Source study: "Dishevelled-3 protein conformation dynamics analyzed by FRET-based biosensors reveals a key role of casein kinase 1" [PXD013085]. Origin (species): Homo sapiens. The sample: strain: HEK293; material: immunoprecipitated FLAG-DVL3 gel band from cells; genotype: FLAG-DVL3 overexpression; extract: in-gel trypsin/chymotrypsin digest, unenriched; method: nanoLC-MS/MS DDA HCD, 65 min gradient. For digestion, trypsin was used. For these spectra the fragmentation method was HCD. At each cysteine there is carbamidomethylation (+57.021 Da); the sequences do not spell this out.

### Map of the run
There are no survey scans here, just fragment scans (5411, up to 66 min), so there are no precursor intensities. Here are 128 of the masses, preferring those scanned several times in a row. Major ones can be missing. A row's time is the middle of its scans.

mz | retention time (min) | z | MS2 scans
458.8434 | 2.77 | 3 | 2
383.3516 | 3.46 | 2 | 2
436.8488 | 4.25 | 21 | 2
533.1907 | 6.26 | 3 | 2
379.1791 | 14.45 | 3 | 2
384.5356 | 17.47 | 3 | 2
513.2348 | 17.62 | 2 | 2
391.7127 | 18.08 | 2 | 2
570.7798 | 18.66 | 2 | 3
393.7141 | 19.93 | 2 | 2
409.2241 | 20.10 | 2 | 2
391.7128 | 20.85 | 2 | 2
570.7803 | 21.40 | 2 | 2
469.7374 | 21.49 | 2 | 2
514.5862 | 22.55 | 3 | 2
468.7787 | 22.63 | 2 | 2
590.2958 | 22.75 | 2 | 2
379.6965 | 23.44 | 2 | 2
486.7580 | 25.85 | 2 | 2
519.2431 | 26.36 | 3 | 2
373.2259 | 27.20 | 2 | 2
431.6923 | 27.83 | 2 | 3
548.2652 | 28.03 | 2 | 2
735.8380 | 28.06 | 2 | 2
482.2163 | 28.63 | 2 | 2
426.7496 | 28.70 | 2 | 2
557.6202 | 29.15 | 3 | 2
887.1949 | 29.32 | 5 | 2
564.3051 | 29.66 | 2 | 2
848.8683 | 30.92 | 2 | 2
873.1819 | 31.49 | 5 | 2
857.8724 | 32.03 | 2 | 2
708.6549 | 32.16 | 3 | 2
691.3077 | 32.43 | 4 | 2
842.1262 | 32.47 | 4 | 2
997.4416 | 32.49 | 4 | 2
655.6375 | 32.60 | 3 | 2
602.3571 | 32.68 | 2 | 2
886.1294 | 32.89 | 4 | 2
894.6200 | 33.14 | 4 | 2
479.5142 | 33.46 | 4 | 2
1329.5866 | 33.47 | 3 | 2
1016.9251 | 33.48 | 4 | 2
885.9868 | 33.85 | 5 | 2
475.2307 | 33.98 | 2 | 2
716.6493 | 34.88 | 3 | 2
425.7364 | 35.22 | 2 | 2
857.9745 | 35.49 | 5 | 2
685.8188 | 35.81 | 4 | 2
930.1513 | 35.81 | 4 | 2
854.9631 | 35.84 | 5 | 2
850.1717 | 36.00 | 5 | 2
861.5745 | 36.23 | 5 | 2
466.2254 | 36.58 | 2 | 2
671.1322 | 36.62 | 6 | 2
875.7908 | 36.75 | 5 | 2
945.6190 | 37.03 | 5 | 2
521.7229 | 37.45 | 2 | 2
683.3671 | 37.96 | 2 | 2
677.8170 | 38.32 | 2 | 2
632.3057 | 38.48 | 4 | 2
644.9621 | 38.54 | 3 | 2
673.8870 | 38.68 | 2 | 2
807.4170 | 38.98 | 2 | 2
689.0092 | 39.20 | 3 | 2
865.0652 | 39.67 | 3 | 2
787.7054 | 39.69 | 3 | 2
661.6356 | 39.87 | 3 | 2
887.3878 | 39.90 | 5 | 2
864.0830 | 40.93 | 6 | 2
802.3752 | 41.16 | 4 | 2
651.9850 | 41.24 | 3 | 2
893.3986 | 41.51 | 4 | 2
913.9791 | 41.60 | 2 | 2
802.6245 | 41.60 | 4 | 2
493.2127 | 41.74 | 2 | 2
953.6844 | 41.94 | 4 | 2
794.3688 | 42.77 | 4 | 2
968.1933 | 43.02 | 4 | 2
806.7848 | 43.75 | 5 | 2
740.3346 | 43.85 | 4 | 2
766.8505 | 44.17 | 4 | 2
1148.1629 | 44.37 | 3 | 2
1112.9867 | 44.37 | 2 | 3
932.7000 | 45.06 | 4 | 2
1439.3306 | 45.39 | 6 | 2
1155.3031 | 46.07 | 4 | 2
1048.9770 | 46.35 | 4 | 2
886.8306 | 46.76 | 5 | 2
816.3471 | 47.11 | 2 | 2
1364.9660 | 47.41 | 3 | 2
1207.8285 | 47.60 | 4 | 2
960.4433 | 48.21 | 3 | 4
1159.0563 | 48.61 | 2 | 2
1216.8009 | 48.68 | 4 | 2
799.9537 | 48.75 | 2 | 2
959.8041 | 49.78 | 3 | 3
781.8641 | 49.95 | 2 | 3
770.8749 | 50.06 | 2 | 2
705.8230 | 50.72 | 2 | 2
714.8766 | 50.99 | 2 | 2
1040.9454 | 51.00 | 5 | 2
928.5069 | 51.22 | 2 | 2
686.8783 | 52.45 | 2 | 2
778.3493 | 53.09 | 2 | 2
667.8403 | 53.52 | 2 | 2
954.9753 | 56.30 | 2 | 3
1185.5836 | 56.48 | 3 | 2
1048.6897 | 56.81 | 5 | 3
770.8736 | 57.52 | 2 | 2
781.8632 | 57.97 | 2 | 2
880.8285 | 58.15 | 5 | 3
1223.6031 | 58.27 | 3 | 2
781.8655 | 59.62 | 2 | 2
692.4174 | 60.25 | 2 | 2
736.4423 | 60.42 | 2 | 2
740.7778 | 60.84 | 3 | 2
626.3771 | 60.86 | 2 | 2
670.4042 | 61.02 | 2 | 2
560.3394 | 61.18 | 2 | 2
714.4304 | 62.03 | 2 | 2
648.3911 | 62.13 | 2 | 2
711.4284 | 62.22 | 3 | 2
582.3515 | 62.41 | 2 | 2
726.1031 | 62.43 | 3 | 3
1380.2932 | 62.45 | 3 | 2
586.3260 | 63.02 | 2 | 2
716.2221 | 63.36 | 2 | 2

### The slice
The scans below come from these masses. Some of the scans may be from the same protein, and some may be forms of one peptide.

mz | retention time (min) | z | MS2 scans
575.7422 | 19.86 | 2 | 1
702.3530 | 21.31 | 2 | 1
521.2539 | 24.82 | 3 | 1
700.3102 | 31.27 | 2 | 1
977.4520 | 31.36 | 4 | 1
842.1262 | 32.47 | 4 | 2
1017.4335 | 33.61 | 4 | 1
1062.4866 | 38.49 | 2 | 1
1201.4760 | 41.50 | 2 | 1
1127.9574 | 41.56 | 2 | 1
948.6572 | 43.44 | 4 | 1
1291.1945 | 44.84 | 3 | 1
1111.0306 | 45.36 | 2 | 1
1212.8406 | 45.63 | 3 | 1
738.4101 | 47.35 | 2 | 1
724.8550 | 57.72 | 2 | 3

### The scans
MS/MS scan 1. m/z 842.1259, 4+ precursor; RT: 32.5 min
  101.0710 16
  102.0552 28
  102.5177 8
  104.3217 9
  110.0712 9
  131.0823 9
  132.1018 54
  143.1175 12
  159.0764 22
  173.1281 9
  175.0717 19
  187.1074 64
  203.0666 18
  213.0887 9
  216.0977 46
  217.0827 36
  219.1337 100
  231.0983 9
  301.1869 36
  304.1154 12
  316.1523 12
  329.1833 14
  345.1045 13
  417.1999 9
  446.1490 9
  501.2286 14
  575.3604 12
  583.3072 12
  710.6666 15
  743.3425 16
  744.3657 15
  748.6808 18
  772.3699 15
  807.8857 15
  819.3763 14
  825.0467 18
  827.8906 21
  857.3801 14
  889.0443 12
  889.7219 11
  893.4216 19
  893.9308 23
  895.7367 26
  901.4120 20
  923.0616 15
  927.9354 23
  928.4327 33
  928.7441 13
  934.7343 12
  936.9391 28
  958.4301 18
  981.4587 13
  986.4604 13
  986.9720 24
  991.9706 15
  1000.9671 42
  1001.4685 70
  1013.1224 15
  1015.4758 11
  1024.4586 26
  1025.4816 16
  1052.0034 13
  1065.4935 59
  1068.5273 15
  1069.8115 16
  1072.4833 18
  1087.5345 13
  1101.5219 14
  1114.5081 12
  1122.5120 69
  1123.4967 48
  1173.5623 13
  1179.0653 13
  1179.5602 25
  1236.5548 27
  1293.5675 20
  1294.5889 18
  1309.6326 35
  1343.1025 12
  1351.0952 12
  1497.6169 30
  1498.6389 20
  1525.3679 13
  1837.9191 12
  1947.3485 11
Peak assignments: y1 at 132.1018, y2 at 219.1337, y29+++ at 1013.1224, y31+++ at 1069.8115, b2 at 159.0764, b3 at 216.0977, b4 at 329.1833, b6 at 501.2286, b8 at 744.3657, b11 at 1025.4816, b13 at 1309.6326, b15++ at 772.3699, b16++ at 807.8857, b19++ at 893.4216, b20++ at 936.9391, b21++ at 1000.9671, b22++ at 1065.4935, b22+++ at 710.6666, b23++ at 1122.5120, b23+++ at 748.6808, b24++ at 1179.0653, b25++ at 1236.5548, b26++ at 1293.5675, b27++ at 1351.0952, y3-H2O at 316.1523, y4-H2O at 417.1999, b17-NH3++ at 827.8906, b20-H2O++ at 927.9354, b20-NH3++ at 928.4327, b21-H2O++ at 991.9706, a2 at 131.0823, a4 at 301.1869, internal DS-CO at 175.0717, internal DS at 203.0666, internal TE-H2O at 213.0887, internal DT at 217.0827, internal TE at 231.0983, internal TDS at 304.1154, internal DND at 345.1045, internal DNDT at 446.1490, Imm-Q at 101.0710, Imm-E at 102.0552, Imm-H at 110.0712, b19++ 13C at 893.9308, b21++ 13C at 1001.4685, b24++ 13C at 1179.5602
Possible peptides:
* TGGIGDSRPPSFHPHAGGGSQENLDNDTETDSL	secure, 99%
Protein: Segment polarity protein dishevelled homolog DVL-3 (DVL3, Q92997)

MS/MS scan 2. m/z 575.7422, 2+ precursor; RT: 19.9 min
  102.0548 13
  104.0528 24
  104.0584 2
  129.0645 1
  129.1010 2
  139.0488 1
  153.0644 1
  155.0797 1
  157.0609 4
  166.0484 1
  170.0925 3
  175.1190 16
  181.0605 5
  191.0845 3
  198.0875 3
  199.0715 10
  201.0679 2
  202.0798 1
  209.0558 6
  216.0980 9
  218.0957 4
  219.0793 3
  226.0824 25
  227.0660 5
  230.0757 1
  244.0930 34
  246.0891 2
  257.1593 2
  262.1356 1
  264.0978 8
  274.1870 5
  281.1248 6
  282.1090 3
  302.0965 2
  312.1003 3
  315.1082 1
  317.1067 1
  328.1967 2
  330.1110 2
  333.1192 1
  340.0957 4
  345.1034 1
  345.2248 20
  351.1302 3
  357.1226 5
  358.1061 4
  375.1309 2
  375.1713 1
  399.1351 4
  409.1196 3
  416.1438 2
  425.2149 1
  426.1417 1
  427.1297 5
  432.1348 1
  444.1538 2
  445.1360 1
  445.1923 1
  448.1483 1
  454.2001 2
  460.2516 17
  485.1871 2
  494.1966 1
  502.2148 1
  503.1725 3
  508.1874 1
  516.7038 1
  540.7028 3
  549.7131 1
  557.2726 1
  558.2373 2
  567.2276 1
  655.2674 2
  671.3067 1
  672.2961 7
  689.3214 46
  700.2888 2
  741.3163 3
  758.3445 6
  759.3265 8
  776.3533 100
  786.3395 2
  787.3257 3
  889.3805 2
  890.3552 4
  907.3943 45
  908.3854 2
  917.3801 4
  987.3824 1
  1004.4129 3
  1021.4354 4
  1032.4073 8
Peak assignments: y1 at 175.1190, y2 at 274.1870, y3 at 345.2248, y4 at 460.2516, y6 at 689.3214, y7 at 776.3533, y8 at 907.3943, y8++ at 454.2001, y9 at 1021.4354, b2 at 244.0930, b3 at 375.1309, y2-NH3 at 257.1593, y3-NH3 at 328.1967, y5-H2O at 557.2726, y6-H2O at 671.3067, y6-NH3 at 672.2961, y7-H2O at 758.3445, y7-NH3 at 759.3265, y8-H2O at 889.3805, y8-H2O++ at 445.1923, y9-NH3 at 1004.4129, y9-H2O++ at 502.2148, b2-H2O at 226.0824, b2-NH3 at 227.0660, b3-H2O at 357.1226, b3-NH3 at 358.1061, b4-H2O at 444.1538, b4-NH3 at 445.1360, a1 at 102.0548, a2 at 216.0980, p-NH3++ at 567.2276, internal MS-CO at 191.0845, internal MS-H2O at 201.0679, internal NM-CO at 218.0957, internal MS at 219.0793, internal ND at 230.0757, internal NM at 246.0891, internal DDA at 302.0965, internal SND at 317.1067, internal NDD at 345.1034, internal NDDA at 416.1438, internal SNDD at 432.1348, internal MSND at 448.1483, Imm-M at 104.0528
Possible peptides:
* ENMSNDDAVR	secure, 99%
Protein: Segment polarity protein dishevelled homolog DVL-3 (DVL3, Q92997) (or a close relative)

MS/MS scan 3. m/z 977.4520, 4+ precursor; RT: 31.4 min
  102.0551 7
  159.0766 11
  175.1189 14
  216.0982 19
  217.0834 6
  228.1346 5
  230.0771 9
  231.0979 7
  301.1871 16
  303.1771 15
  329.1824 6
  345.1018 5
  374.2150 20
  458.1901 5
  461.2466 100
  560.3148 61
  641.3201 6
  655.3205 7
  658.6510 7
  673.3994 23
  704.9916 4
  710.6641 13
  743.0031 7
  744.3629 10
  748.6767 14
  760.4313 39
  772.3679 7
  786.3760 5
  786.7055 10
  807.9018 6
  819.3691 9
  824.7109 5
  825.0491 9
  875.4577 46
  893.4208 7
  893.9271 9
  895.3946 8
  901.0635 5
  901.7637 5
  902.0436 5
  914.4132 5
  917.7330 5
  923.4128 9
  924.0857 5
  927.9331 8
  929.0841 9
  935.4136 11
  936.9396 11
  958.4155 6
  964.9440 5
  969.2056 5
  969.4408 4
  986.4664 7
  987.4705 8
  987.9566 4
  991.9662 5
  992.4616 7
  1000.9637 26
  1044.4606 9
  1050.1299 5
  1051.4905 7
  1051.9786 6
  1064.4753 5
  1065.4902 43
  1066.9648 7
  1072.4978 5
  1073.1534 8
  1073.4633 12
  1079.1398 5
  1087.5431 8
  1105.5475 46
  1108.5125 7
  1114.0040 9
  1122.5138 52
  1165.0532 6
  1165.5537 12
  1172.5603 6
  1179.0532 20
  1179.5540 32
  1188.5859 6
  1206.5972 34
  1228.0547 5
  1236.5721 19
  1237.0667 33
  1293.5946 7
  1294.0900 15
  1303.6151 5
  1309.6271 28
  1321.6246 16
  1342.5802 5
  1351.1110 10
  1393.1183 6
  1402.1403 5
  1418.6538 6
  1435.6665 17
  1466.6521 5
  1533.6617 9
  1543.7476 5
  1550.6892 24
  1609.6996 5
Relative to scan 1, the neutral mass is about 541.30 Da heavier. Recurring here: scan 1's b22++, b22+++, b23++, b23+++, b24++, b25++, b26++ and b27++. Shifted by that mass: scan 1's y1 to 673.3994 (y6 here), y2 to 760.4313 (y7 here).
Peak assignments: y1 at 175.1189, y2 at 303.1771, y3 at 374.2150, y4 at 461.2466, y5 at 560.3148, y6 at 673.3994, y7 at 760.4313, y8 at 875.4577, y10 at 1105.5475, y11 at 1206.5972, y12 at 1321.6246, y13 at 1435.6665, y14 at 1550.6892, b2 at 159.0766, b3 at 216.0982, b4 at 329.1824, b8 at 744.3629, b12 at 1172.5603, b13 at 1309.6271, b13++ at 655.3205, b15 at 1543.7476, b15++ at 772.3679, b19++ at 893.4208, b20++ at 936.9396, b21++ at 1000.9637, b22++ at 1065.4902, b22+++ at 710.6641, b23++ at 1122.5138, b23+++ at 748.6767, b24++ at 1179.0532, b24+++ at 786.3760, b25++ at 1236.5721, b25+++ at 824.7109, b26++ at 1293.5946, b27++ at 1351.1110, b27+++ at 901.0635, y10-H2O at 1087.5431, y11-H2O at 1188.5859, y12-H2O at 1303.6151, y14-NH3 at 1533.6617, b20-H2O++ at 927.9331, b21-H2O++ at 991.9662, b21-NH3++ at 992.4616, b23-NH3++ at 1114.0040, b25-NH3++ at 1228.0547, b27-NH3++ at 1342.5802, b28-NH3++ at 1393.1183, a4 at 301.1871, internal DT at 217.0834, internal NL at 228.1346, internal DN at 230.0771, internal TE at 231.0979, internal DND at 345.1018, internal LDND at 458.1901, Imm-E at 102.0551, b24+++ 13C at 786.7055, b25+++ 13C at 825.0491, b19++ 13C at 893.9271, b24++ 13C at 1179.5540, b25++ 13C at 1237.0667, b26++ 13C at 1294.0900
Possible peptides:
* TGGIGDSRPPSFHPHAGGGSQENLDNDTETDSLVSAQR	secure, 99%
Protein: Segment polarity protein dishevelled homolog DVL-3 (DVL3, Q92997)

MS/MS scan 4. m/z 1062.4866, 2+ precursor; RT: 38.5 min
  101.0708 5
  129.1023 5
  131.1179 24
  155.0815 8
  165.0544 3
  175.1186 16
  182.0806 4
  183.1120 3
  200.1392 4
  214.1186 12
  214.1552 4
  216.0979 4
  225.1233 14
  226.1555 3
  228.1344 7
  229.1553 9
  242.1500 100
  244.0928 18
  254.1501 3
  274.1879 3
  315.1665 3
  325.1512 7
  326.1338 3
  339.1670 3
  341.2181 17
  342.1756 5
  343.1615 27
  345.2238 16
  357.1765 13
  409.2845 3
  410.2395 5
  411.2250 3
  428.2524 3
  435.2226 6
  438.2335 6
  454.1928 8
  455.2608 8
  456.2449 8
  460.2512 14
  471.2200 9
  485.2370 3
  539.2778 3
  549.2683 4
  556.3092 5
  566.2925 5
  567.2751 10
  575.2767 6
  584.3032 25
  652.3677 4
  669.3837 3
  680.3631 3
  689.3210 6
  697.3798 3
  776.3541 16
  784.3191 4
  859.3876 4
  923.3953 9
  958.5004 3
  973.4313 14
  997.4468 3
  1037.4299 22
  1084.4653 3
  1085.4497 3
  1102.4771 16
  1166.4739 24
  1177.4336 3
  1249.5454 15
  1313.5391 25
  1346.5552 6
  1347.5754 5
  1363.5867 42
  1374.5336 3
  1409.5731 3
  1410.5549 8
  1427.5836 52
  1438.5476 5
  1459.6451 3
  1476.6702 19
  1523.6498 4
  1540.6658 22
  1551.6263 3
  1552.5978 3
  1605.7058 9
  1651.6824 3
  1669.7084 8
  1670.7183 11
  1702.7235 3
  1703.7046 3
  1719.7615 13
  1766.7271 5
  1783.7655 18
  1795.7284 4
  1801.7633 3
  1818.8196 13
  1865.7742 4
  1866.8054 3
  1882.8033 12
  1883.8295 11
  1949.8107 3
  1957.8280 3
Relative to scan 2, the neutral mass is about 973.49 Da heavier. Recurring here: scan 2's y1, y2, y3, y4, y6 and y7.
Peak assignments: y1 at 175.1186, y2 at 274.1879, y3 at 345.2238, y4 at 460.2512, y5 at 575.2767, y6 at 689.3210, y7 at 776.3541, y8 at 923.3953, y9 at 1037.4299, y10 at 1166.4739, y11 at 1313.5391, y12 at 1427.5836, y13 at 1540.6658, y14 at 1669.7084, y15 at 1783.7655, b2 at 242.1500, b3 at 341.2181, b4 at 455.2608, b5 at 584.3032, b8 at 958.5004, y8-CH4SO at 859.3876, y9-CH4SO at 973.4313, y10-CH4SO at 1102.4771, y11-CH4SO at 1249.5454, y12-CH4SO at 1363.5867, y12-H2O at 1409.5731, y12-NH3 at 1410.5549, y13-CH4SO at 1476.6702, y13-NH3 at 1523.6498, y14-CH4SO at 1605.7058, y15-CH4SO at 1719.7615, y15-NH3 at 1766.7271, y16-CH4SO at 1818.8196, b2-NH3 at 225.1233, b4-NH3 at 438.2335, b5-H2O at 566.2925, b5-NH3 at 567.2751, b6-NH3 at 680.3631, a2 at 214.1552, a5 at 556.3092, internal QV-CO at 200.1392, internal VN at 214.1186, internal NE-CO at 216.0979, internal QV at 228.1344, internal NE at 244.0928, internal VNE-H2O at 325.1512, internal NEI-H2O at 339.1670, internal QVN at 342.1756, internal VNE at 343.1615, internal NEI at 357.1765, internal VNEI at 456.2449, internal QVNE at 471.2200, Imm-Q at 101.0708, y14 13C at 1670.7183
Possible peptides:
* LQVNEINFENM[Oxidation]SNDDAVR	secure, 99%
Protein: Segment polarity protein dishevelled homolog DVL-3 (DVL3, Q92997)

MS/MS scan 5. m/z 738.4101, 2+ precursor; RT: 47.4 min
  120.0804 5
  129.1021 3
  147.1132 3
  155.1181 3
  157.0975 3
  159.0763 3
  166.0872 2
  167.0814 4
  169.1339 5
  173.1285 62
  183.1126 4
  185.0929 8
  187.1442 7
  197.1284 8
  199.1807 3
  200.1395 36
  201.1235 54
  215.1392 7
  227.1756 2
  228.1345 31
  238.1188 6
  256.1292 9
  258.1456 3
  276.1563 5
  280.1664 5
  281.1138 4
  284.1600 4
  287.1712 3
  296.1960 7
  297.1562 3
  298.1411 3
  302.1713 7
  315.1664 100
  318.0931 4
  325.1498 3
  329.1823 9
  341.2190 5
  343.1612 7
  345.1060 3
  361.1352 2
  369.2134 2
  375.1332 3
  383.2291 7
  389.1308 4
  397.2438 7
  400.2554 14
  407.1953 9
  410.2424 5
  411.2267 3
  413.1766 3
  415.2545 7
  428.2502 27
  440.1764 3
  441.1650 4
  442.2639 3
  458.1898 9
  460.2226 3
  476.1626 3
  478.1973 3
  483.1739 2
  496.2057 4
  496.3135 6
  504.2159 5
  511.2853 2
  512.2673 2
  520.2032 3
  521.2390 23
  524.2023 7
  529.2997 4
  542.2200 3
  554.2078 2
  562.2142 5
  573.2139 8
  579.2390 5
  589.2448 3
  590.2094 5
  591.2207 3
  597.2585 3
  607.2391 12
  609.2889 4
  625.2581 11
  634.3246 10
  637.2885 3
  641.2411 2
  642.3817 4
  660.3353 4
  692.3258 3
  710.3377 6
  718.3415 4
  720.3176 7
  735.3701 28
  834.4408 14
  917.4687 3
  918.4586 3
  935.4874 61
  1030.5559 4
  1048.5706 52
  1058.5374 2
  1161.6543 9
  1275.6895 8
Peak assignments: y1 at 147.1132, y2 at 276.1563, y3 at 407.1953, y4 at 521.2390, y5 at 634.3246, y6 at 735.3701, y7 at 834.4408, y8 at 935.4874, y9 at 1048.5706, y10 at 1161.6543, y11 at 1275.6895, b2 at 201.1235, b3 at 315.1664, b4 at 428.2502, b6 at 642.3817, y1-H2O at 129.1021, y2-H2O at 258.1456, y4-NH3 at 504.2159, y6-NH3 at 718.3415, y8-H2O at 917.4687, y8-NH3 at 918.4586, y9-H2O at 1030.5559, b2-H2O at 183.1126, b3-H2O at 297.1562, b3-NH3 at 298.1411, b4-H2O at 410.2424, b4-NH3 at 411.2267, a2 at 173.1285, a3 at 287.1712, a4 at 400.2554, internal IT-CO at 187.1442, internal IT-H2O at 197.1284, internal II-CO at 199.1807, internal LN-CO at 200.1395, internal IT at 215.1392, internal II at 227.1756, internal LN at 228.1345, internal TVT-H2O at 284.1600, internal TVT at 302.1713, internal TLN at 329.1823, internal LNI at 341.2190, internal NME at 375.1332, internal ITVT at 415.2545, internal NIIT at 442.2639, internal TLNM at 460.2226
Possible peptides:
* SLNIITVTLNMEK	secure, 99%
Protein: Segment polarity protein dishevelled homolog DVL-3 (DVL3, Q92997) (or a close relative)

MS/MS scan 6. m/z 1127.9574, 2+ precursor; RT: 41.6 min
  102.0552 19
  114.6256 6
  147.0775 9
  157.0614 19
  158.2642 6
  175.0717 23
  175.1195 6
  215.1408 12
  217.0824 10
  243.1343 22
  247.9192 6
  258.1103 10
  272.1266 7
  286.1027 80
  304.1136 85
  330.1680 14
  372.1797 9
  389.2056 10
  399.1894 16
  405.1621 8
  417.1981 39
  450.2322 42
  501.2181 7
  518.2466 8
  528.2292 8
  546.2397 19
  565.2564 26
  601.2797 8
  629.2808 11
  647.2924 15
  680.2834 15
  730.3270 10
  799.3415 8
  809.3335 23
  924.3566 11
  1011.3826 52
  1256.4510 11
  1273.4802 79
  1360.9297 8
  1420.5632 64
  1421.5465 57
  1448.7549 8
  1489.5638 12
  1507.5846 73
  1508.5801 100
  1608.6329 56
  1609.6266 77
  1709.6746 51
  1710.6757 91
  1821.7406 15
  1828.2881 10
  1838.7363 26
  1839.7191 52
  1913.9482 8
Peak assignments: y1 at 175.1195, y4 at 450.2322, y5 at 565.2564, y6 at 680.2834, y7 at 809.3335, y8 at 924.3566, y9 at 1011.3826, y11 at 1273.4802, y12 at 1420.5632, y13 at 1507.5846, y14 at 1608.6329, y15 at 1709.6746, y16 at 1838.7363, b2 at 175.0717, b3 at 304.1136, b4 at 417.1981, b5 at 546.2397, b6 at 647.2924, y11-NH3 at 1256.4510, y13-H2O at 1489.5638, b2-H2O at 157.0614, b3-H2O at 286.1027, b4-H2O at 399.1894, b5-H2O at 528.2292, b6-H2O at 629.2808, b7-H2O at 730.3270, a2 at 147.0775, a4 at 389.2056, a5 at 518.2466, internal EL-CO at 215.1408, internal SE at 217.0824, internal EL at 243.1343, internal SEL at 330.1680, internal ELE at 372.1797, Imm-E at 102.0552, y13 13C at 1508.5801, y14 13C at 1609.6266, y15 13C at 1710.6757
Possible peptides:
* SSELETTSFFDSDEDDSTSR	secure, 99%
Protein: Segment polarity protein dishevelled homolog DVL-3 (DVL3, Q92997)

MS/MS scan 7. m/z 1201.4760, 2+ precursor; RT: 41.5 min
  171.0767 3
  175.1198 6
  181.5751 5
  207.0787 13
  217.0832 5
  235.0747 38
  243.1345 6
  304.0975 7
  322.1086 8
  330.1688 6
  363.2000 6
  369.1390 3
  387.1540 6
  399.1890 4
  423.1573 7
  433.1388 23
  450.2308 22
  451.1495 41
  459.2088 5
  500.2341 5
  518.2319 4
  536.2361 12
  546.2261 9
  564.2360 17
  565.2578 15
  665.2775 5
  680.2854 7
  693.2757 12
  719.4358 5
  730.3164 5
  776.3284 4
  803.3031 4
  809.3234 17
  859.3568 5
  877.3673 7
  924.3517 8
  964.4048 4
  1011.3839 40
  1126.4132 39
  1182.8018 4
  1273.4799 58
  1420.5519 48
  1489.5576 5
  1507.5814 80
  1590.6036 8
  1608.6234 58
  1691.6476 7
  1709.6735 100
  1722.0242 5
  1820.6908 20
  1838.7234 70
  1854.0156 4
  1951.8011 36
Compared with scan 6, this peptide measures about 147.04 Da heavier. The peaks in common include scan 6's y8, y9, y11, y12, y13, y14, y15 and y16. Shifted by that mass: that scan's b2 to 322.1086 (b3 here), b3 to 451.1495 (b4 here), b4 to 564.2360 (b5 here), b5 to 693.2757 (b6 here).
Peak assignments: y1 at 175.1198, y3 at 363.2000, y4 at 450.2308, y5 at 565.2578, y6 at 680.2854, y7 at 809.3234, y8 at 924.3517, y9 at 1011.3839, y10 at 1126.4132, y11 at 1273.4799, y12 at 1420.5519, y13 at 1507.5814, y14 at 1608.6234, y15 at 1709.6735, y16 at 1838.7234, y17 at 1951.8011, b2 at 235.0747, b3 at 322.1086, b4 at 451.1495, b5 at 564.2360, b6 at 693.2757, y13-H2O at 1489.5576, y14-H2O at 1590.6036, b2-CH4SO at 171.0767, b3-H2O at 304.0975, b4-CH4SO at 387.1540, b4-H2O at 433.1388, b5-CH4SO at 500.2341, b5-H2O at 546.2261, b8-H2O at 877.3673, a2 at 207.0787, a4 at 423.1573, a5 at 536.2361, a6 at 665.2775, internal SE at 217.0832, internal EL at 243.1345, internal SEL at 330.1688, internal SELE at 459.2088
Possible peptides:
* M[Oxidation]SSELETTSFFDSDEDDSTSR	secure, 99%
Protein: Segment polarity protein dishevelled homolog DVL-3 (DVL3, Q92997)

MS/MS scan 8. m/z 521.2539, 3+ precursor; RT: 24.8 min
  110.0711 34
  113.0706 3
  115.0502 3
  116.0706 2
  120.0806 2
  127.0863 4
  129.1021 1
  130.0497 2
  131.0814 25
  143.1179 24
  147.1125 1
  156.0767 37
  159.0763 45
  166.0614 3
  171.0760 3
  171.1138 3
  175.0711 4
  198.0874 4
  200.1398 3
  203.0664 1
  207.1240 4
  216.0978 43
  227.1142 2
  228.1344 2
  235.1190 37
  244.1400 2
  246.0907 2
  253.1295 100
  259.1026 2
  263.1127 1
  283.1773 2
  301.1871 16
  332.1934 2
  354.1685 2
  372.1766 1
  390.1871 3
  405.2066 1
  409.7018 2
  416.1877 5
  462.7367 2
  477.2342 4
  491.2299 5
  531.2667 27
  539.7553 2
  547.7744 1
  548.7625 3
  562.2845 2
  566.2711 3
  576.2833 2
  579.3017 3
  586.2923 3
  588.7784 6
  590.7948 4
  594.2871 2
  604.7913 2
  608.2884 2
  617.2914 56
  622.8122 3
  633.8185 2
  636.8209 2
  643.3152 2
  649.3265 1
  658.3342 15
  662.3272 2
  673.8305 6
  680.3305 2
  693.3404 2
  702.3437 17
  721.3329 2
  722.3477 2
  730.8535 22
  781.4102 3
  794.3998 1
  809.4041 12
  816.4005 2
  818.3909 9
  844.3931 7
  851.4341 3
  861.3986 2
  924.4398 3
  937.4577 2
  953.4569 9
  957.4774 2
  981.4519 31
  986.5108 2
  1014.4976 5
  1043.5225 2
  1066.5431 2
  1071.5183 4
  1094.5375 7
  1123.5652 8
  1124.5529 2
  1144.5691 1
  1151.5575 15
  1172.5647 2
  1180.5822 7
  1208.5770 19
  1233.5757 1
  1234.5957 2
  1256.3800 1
Against scan 3, the neutral mass is about 2345.04 Da lighter. Recurring here: scan 3's b2, b3 and b12.
Peak assignments: y1 at 156.0767, y2 at 253.1295, y3 at 390.1871, y7 at 818.3909, y7++ at 409.7018, y9++ at 531.2667, y10++ at 588.7784, y11 at 1233.5757, y11++ at 617.2914, y12++ at 673.8305, y13++ at 702.3437, y14++ at 730.8535, b2 at 159.0763, b3 at 216.0978, b12 at 1172.5647, y2-H2O at 235.1190, y3-H2O at 372.1766, y9-H2O at 1043.5225, y11-H2O++ at 608.2884, y13-H2O++ at 693.3404, y14-NH3++ at 722.3477, b3-H2O at 198.0874, a2 at 131.0814, a12 at 1144.5691, internal GG at 115.0502, internal GI-CO at 143.1179, internal GI at 171.1138, internal DS-CO at 175.0711, internal DS at 203.0664, internal GGI at 228.1344, internal SR at 244.1400, internal GDSR at 416.1877, internal PPSFH at 566.2711, Imm-H at 110.0711, Imm-F at 120.0806
Possible peptides:
* TGGIGDSRPPSFHPH	secure, 99%
Protein: Segment polarity protein dishevelled homolog DVL-3 (DVL3, Q92997)

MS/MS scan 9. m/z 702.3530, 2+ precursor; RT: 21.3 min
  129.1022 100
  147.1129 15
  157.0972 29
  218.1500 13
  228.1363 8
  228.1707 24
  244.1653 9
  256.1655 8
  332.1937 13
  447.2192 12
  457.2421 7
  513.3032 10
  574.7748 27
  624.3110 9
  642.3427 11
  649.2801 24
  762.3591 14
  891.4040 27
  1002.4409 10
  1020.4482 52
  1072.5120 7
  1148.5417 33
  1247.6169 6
Peak assignments: y1 at 147.1129, y2 at 218.1500, y3 at 332.1937, y4 at 447.2192, y6 at 649.2801, y7 at 762.3591, y8 at 891.4040, y9 at 1020.4482, y10 at 1148.5417, y10++ at 574.7748, y11 at 1247.6169, y11++ at 624.3110, b2 at 157.0972, b3 at 256.1655, b5 at 513.3032, b6 at 642.3427, b10 at 1072.5120, y9-H2O at 1002.4409, a2 at 129.1022, a3 at 228.1707
Possible peptides:
* GVVKEEISDDNAK	secure, 99%
Protein: Segment polarity protein dishevelled homolog DVL-3 (DVL3, Q92997)

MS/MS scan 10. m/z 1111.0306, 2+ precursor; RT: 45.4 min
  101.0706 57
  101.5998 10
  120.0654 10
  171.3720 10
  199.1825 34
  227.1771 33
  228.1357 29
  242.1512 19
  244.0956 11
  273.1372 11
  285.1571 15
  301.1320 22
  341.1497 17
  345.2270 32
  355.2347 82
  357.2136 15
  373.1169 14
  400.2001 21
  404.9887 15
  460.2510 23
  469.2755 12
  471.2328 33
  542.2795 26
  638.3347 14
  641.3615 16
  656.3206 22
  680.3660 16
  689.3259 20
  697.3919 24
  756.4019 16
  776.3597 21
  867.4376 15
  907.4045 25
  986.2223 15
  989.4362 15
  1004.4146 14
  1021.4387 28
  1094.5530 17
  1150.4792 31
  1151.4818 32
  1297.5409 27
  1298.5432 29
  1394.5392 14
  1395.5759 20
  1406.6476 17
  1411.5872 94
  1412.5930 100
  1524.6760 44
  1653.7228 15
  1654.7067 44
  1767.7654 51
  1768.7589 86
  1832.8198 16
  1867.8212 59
Compared with scan 2, the neutral mass is about 1070.58 Da heavier. Recurring here: scan 2's y3, y4, y6, y7, y8 and y9.
Peak assignments: y3 at 345.2270, y4 at 460.2510, y6 at 689.3259, y7 at 776.3597, y8 at 907.4045, y9 at 1021.4387, y10 at 1150.4792, y11 at 1297.5409, y12 at 1411.5872, y13 at 1524.6760, y14 at 1653.7228, y15 at 1767.7654, b2 at 227.1771, b3 at 355.2347, b6 at 697.3919, y9-NH3 at 1004.4146, y12-NH3 at 1394.5392, y17-NH3++ at 989.4362, b6-NH3 at 680.3660, a2 at 199.1825, internal QV at 228.1357, internal LQ at 242.1512, internal NE at 244.0956, Imm-Q at 101.0706, y10 13C at 1151.4818, y11 13C at 1298.5432, y12 13C at 1412.5930, y15 13C at 1768.7589
Possible peptides:
* LLQVNEINFENMSNDDAVR	secure, 99%
Protein: Segment polarity protein dishevelled homolog DVL-3 (DVL3, Q92997)

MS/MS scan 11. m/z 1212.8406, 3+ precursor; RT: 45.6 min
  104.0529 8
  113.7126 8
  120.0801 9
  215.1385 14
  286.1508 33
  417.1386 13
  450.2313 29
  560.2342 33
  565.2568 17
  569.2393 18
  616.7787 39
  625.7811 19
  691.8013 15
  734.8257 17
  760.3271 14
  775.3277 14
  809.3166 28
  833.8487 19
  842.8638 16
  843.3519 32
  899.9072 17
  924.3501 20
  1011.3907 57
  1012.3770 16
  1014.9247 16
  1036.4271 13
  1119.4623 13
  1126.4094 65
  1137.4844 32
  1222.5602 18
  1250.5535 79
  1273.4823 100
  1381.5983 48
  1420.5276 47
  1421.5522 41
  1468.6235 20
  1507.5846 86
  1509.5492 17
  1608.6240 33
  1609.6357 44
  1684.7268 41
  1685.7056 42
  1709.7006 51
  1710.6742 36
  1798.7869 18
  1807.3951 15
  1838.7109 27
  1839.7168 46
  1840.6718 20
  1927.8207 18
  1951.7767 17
Peak assignments: y4 at 450.2313, y5 at 565.2568, y7 at 809.3166, y8 at 924.3501, y9 at 1011.3907, y10 at 1126.4094, y11 at 1273.4823, y12 at 1420.5276, y13 at 1507.5846, y14 at 1608.6240, y15 at 1709.7006, y16 at 1838.7109, y17 at 1951.7767, b2 at 286.1508, b7 at 775.3277, b10 at 1036.4271, b11 at 1137.4844, b11++ at 569.2393, b12 at 1250.5535, b12++ at 625.7811, b13 at 1381.5983, b14 at 1468.6235, b14++ at 734.8257, b16 at 1684.7268, b16++ at 842.8638, b11-H2O at 1119.4623, b11-H2O++ at 560.2342, b12-H2O++ at 616.7787, b16-H2O++ at 833.8487, a12 at 1222.5602, internal TL at 215.1385, Imm-M at 104.0529, Imm-F at 120.0801, y14 13C at 1609.6357, y16 13C at 1839.7168
Possible peptides:
* REPGGYDSSSTLMSSELETTSFFDSDEDDSTSR selected as M+1	secure, 99%
Protein: Segment polarity protein dishevelled homolog DVL-3 (DVL3, Q92997)

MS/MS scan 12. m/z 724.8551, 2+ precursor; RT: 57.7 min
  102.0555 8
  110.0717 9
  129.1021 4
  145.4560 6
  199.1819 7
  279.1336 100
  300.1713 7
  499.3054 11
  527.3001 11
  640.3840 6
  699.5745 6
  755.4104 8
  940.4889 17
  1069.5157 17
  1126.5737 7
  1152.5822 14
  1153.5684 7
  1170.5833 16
Peak assignments: y2 at 279.1336, b4 at 527.3001, b5 at 640.3840, b6 at 755.4104, b8 at 940.4889, b10 at 1170.5833, b10-H2O at 1152.5822, b10-NH3 at 1153.5684, a2 at 199.1819, a4 at 499.3054, Imm-E at 102.0555, Imm-H at 110.0717
Possible peptides:
* IIYHLDGQETPY	secure, 99%
Protein: Segment polarity protein dishevelled homolog DVL-3 (DVL3, Q92997)

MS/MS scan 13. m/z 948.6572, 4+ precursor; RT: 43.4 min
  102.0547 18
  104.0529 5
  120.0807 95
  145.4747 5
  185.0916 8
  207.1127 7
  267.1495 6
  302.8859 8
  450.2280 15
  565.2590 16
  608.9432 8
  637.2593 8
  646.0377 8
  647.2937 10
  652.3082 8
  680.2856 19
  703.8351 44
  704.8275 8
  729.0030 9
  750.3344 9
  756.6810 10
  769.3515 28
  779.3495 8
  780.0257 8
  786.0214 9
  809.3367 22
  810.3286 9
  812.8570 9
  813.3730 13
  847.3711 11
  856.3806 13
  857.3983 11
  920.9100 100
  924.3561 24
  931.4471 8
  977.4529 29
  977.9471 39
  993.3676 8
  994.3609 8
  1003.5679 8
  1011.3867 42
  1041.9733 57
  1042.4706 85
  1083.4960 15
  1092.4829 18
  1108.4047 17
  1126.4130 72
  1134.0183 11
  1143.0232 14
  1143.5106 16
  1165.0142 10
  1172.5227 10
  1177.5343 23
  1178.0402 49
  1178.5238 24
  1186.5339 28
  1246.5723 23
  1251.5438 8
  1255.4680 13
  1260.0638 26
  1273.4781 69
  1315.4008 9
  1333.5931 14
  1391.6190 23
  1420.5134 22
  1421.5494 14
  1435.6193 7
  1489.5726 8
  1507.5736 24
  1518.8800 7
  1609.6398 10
Compared with scan 6, the neutral mass is about 1536.70 Da heavier. The peaks in common include that scan's y4, y5, y6, y7, y8, y9, y11 and y13.
Peak assignments: y4 at 450.2280, y5 at 565.2590, y6 at 680.2856, y7 at 809.3367, y8 at 924.3561, y9 at 1011.3867, y10 at 1126.4130, y11 at 1273.4781, y13 at 1507.5736, b8 at 931.4471, b12++ at 647.2937, b13++ at 703.8351, b14++ at 769.3515, b15++ at 812.8570, b16++ at 856.3806, b17++ at 920.9100, b18++ at 977.4529, b19++ at 1041.9733, b20++ at 1092.4829, b21++ at 1143.0232, b22++ at 1186.5339, b23++ at 1260.0638, b24++ at 1333.5931, y9-H2O at 993.3676, y9-NH3 at 994.3609, y10-H2O at 1108.4047, y11-H2O at 1255.4680, y13-H2O at 1489.5726, b16-H2O++ at 847.3711, b20-H2O++ at 1083.4960, b21-H2O++ at 1134.0183, b22-H2O++ at 1177.5343, b22-NH3++ at 1178.0402, b23-NH3++ at 1251.5438, Imm-E at 102.0547, Imm-M at 104.0529, Imm-F at 120.0807, b18++ 13C at 977.9471, b19++ 13C at 1042.4706
Possible peptides:
* RREPGGYDSSSTLMSSELETTSFFDSDEDDSTSR	secure, 99%
Protein: Segment polarity protein dishevelled homolog DVL-3 (DVL3, Q92997)

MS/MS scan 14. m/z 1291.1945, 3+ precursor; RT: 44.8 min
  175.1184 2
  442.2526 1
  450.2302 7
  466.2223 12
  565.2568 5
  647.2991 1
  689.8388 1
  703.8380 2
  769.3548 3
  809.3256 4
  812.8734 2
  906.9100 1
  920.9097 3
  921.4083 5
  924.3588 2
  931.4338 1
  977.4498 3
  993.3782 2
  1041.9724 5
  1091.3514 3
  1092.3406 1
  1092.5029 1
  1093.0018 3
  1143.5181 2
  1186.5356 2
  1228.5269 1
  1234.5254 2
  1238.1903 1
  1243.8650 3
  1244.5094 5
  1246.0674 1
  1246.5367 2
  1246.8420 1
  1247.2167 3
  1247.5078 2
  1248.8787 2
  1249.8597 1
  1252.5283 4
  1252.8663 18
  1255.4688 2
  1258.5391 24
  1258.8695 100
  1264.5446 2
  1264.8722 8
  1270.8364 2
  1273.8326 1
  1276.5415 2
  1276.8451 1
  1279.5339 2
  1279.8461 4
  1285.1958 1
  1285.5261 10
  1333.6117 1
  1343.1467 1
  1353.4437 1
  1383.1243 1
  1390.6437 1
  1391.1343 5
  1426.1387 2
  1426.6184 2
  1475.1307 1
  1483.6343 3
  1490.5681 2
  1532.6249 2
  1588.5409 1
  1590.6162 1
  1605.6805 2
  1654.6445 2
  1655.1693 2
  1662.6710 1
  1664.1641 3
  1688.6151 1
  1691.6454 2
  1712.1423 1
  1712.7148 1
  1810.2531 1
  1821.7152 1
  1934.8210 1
Against scan 13, this peptide measures about 79.96 Da heavier. Shared peaks include that scan's b19++, b20++, b22++, b24++, y4, y5, y7 and y8. Shifted by that mass: scan 13's y9 to 1091.3514, y11 to 1353.4437.
Peak assignments: y1 at 175.1184, y4 at 450.2302, y5 at 565.2568, y7 at 809.3256, y8 at 924.3588, y9 at 1091.3514, y11 at 1353.4437, b3 at 442.2526, b8 at 931.4338, b8++ at 466.2223, b12++ at 647.2991, b13++ at 703.8380, b14++ at 769.3548, b15++ at 812.8734, b17++ at 920.9097, b18++ at 977.4498, b19++ at 1041.9724, b20++ at 1092.5029, b22++ at 1186.5356, b24++ at 1333.6117, b25++ at 1391.1343, y9-H3PO4 at 993.3782, y11-H3PO4 at 1255.4688, y14-H3PO4 at 1590.6162, y15-H3PO4 at 1691.6454, b12-NH3 at 1276.5415, b30-H3PO4++ at 1662.6710, p-H3PO4+++ at 1258.5391, p-H2O+++ at 1285.1958, p-NH3+++ at 1285.5261, b17++ 13C at 921.4083, b20++ 13C at 1093.0018, p-H3PO4+++ 13C at 1258.8695
Possible peptides:
* RREPGGYDSSSTLMSSELETTSFFDS[Phospho]DEDDSTSR	secure, 99%
Protein: Segment polarity protein dishevelled homolog DVL-3 (DVL3, Q92997)

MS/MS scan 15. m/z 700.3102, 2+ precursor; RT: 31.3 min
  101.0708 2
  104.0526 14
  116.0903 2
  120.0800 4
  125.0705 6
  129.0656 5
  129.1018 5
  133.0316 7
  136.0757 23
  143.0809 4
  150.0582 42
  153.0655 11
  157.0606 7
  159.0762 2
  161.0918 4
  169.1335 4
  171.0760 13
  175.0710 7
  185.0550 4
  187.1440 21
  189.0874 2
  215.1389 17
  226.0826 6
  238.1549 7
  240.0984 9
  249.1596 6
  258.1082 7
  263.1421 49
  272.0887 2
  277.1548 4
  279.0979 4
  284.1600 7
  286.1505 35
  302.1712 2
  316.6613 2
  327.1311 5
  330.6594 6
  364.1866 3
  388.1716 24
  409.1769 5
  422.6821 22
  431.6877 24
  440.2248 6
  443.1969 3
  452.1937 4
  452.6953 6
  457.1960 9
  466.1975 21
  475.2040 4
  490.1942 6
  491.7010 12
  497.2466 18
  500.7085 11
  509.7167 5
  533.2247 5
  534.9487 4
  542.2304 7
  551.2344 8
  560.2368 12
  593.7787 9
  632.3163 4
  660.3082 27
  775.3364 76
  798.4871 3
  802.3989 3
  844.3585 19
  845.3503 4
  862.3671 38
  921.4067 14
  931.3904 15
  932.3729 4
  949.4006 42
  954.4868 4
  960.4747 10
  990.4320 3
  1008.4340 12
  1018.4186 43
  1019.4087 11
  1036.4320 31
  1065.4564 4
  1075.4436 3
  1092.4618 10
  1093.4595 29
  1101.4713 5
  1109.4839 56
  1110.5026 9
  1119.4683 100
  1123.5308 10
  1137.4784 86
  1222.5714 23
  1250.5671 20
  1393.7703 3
Peak assignments: y1 at 150.0582, y2 at 263.1421, y3 at 364.1866, b2 at 286.1505, b4 at 440.2248, b5 at 497.2466, b6 at 660.3082, b6++ at 330.6594, b7 at 775.3364, b7++ at 388.1716, b8 at 862.3671, b8++ at 431.6877, b9 at 949.4006, b9++ at 475.2040, b10 at 1036.4320, b11 at 1137.4784, b12 at 1250.5671, b8-H2O at 844.3585, b8-H2O++ at 422.6821, b9-H2O at 931.3904, b9-NH3 at 932.3729, b9-H2O++ at 466.1975, b10-H2O at 1018.4186, b10-NH3 at 1019.4087, b10-H2O++ at 509.7167, b11-H2O at 1119.4683, b11-H2O++ at 560.2368, a6 at 632.3163, a9 at 921.4067, a10 at 1008.4340, a11 at 1109.4839, a12 at 1222.5714, internal SS-H2O at 157.0606, internal ST-CO at 161.0918, internal ST-H2O at 171.0760, internal SS at 175.0710, internal TL-CO at 187.1440, internal ST at 189.0874, internal TL at 215.1389, internal YD at 279.0979, internal STL-H2O at 284.1600, internal STL at 302.1712, internal PGGYD at 490.1942, Imm-M at 104.0526, Imm-Y at 136.0757
Possible peptides:
* REPGGYDSSSTLM	secure, 99%
Protein: Segment polarity protein dishevelled homolog DVL-3 (DVL3, Q92997)

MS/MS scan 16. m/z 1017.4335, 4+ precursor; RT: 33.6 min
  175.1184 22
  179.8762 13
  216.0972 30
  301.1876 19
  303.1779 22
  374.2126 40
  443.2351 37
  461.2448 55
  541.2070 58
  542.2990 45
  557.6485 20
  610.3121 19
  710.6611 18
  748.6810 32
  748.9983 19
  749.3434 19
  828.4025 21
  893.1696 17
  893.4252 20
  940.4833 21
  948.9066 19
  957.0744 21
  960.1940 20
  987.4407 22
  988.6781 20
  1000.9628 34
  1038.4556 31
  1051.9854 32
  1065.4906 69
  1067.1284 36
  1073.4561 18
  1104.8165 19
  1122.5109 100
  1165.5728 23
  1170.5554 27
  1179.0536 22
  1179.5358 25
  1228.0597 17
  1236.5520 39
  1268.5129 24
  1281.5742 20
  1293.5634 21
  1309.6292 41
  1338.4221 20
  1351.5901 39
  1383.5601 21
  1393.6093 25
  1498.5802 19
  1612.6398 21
Peak assignments: y1 at 175.1184, y2 at 303.1779, y3 at 374.2126, y4 at 541.2070, b3 at 216.0972, b13 at 1309.6292, b19++ at 893.4252, b21++ at 1000.9628, b22++ at 1065.4906, b22+++ at 710.6611, b23++ at 1122.5109, b23+++ at 748.6810, b24++ at 1179.0536, b25++ at 1236.5520, y4-H3PO4 at 443.2351, y5-H3PO4 at 542.2990, y9-H3PO4 at 1038.4556, y12-H3PO4 at 1383.5601, y14-H3PO4 at 1612.6398, b24-NH3++ at 1170.5554, b25-NH3++ at 1228.0597
Possible peptides:
* TGGIGDSRPPSFHPHAGGGSQENLDNDTET[Phospho]DSLVS[Phospho]AQR	uncertain, 45%
* TGGIGDSRPPSFHPHAGGGSQENLDNDTETDS[Phospho]LVS[Phospho]AQR	outside chance, 35%
* anything else	outside chance, 20%
Same sequence; the site is what is uncertain.
Protein: Segment polarity protein dishevelled homolog DVL-3 (DVL3, Q92997), if the peptide is right

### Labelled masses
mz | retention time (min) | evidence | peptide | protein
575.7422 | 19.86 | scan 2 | ENMSNDDAVR | DVL3 (or a close relative)
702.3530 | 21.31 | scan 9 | GVVKEEISDDNAK | DVL3
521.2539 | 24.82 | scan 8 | TGGIGDSRPPSFHPH | DVL3
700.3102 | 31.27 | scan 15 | REPGGYDSSSTLM | DVL3
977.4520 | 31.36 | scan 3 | TGGIGDSRPPSFHPHAGGGSQENLDNDTETDSLVSAQR | DVL3
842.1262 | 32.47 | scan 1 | TGGIGDSRPPSFHPHAGGGSQENLDNDTETDSL | DVL3
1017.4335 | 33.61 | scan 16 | TGGIGDSRPPSFHPHAGGGSQENLDNDTET[Phospho]DSLVS[Phospho]AQR (only a guess) | DVL3, if the peptide is right
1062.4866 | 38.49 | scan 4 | LQVNEINFENM[Oxidation]SNDDAVR | DVL3
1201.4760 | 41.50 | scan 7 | M[Oxidation]SSELETTSFFDSDEDDSTSR | DVL3
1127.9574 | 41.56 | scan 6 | SSELETTSFFDSDEDDSTSR | DVL3
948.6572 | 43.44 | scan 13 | RREPGGYDSSSTLMSSELETTSFFDSDEDDSTSR | DVL3
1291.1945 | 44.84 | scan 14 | RREPGGYDSSSTLMSSELETTSFFDS[Phospho]DEDDSTSR | DVL3
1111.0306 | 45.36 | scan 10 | LLQVNEINFENMSNDDAVR | DVL3
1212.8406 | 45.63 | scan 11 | REPGGYDSSSTLMSSELETTSFFDSDEDDSTSR selected as M+1 | DVL3
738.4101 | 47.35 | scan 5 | SLNIITVTLNMEK | DVL3 (or a close relative)
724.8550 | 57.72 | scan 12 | IIYHLDGQETPY | DVL3

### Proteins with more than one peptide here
- Scans 1, 2, 3, 4, 5, 6, 7, 8, 9, 10, 11, 12, 13, 14 and 15: 14 peptides of Segment polarity protein dishevelled homolog DVL-3 (DVL3, Q92997). These scans cover residues 6-17, 54-66, 106-143, 167-200, 244-256 and 299-317 of its 716 residues. 2 of the peptides could also come from a close relative. Scan 16 may belong here too.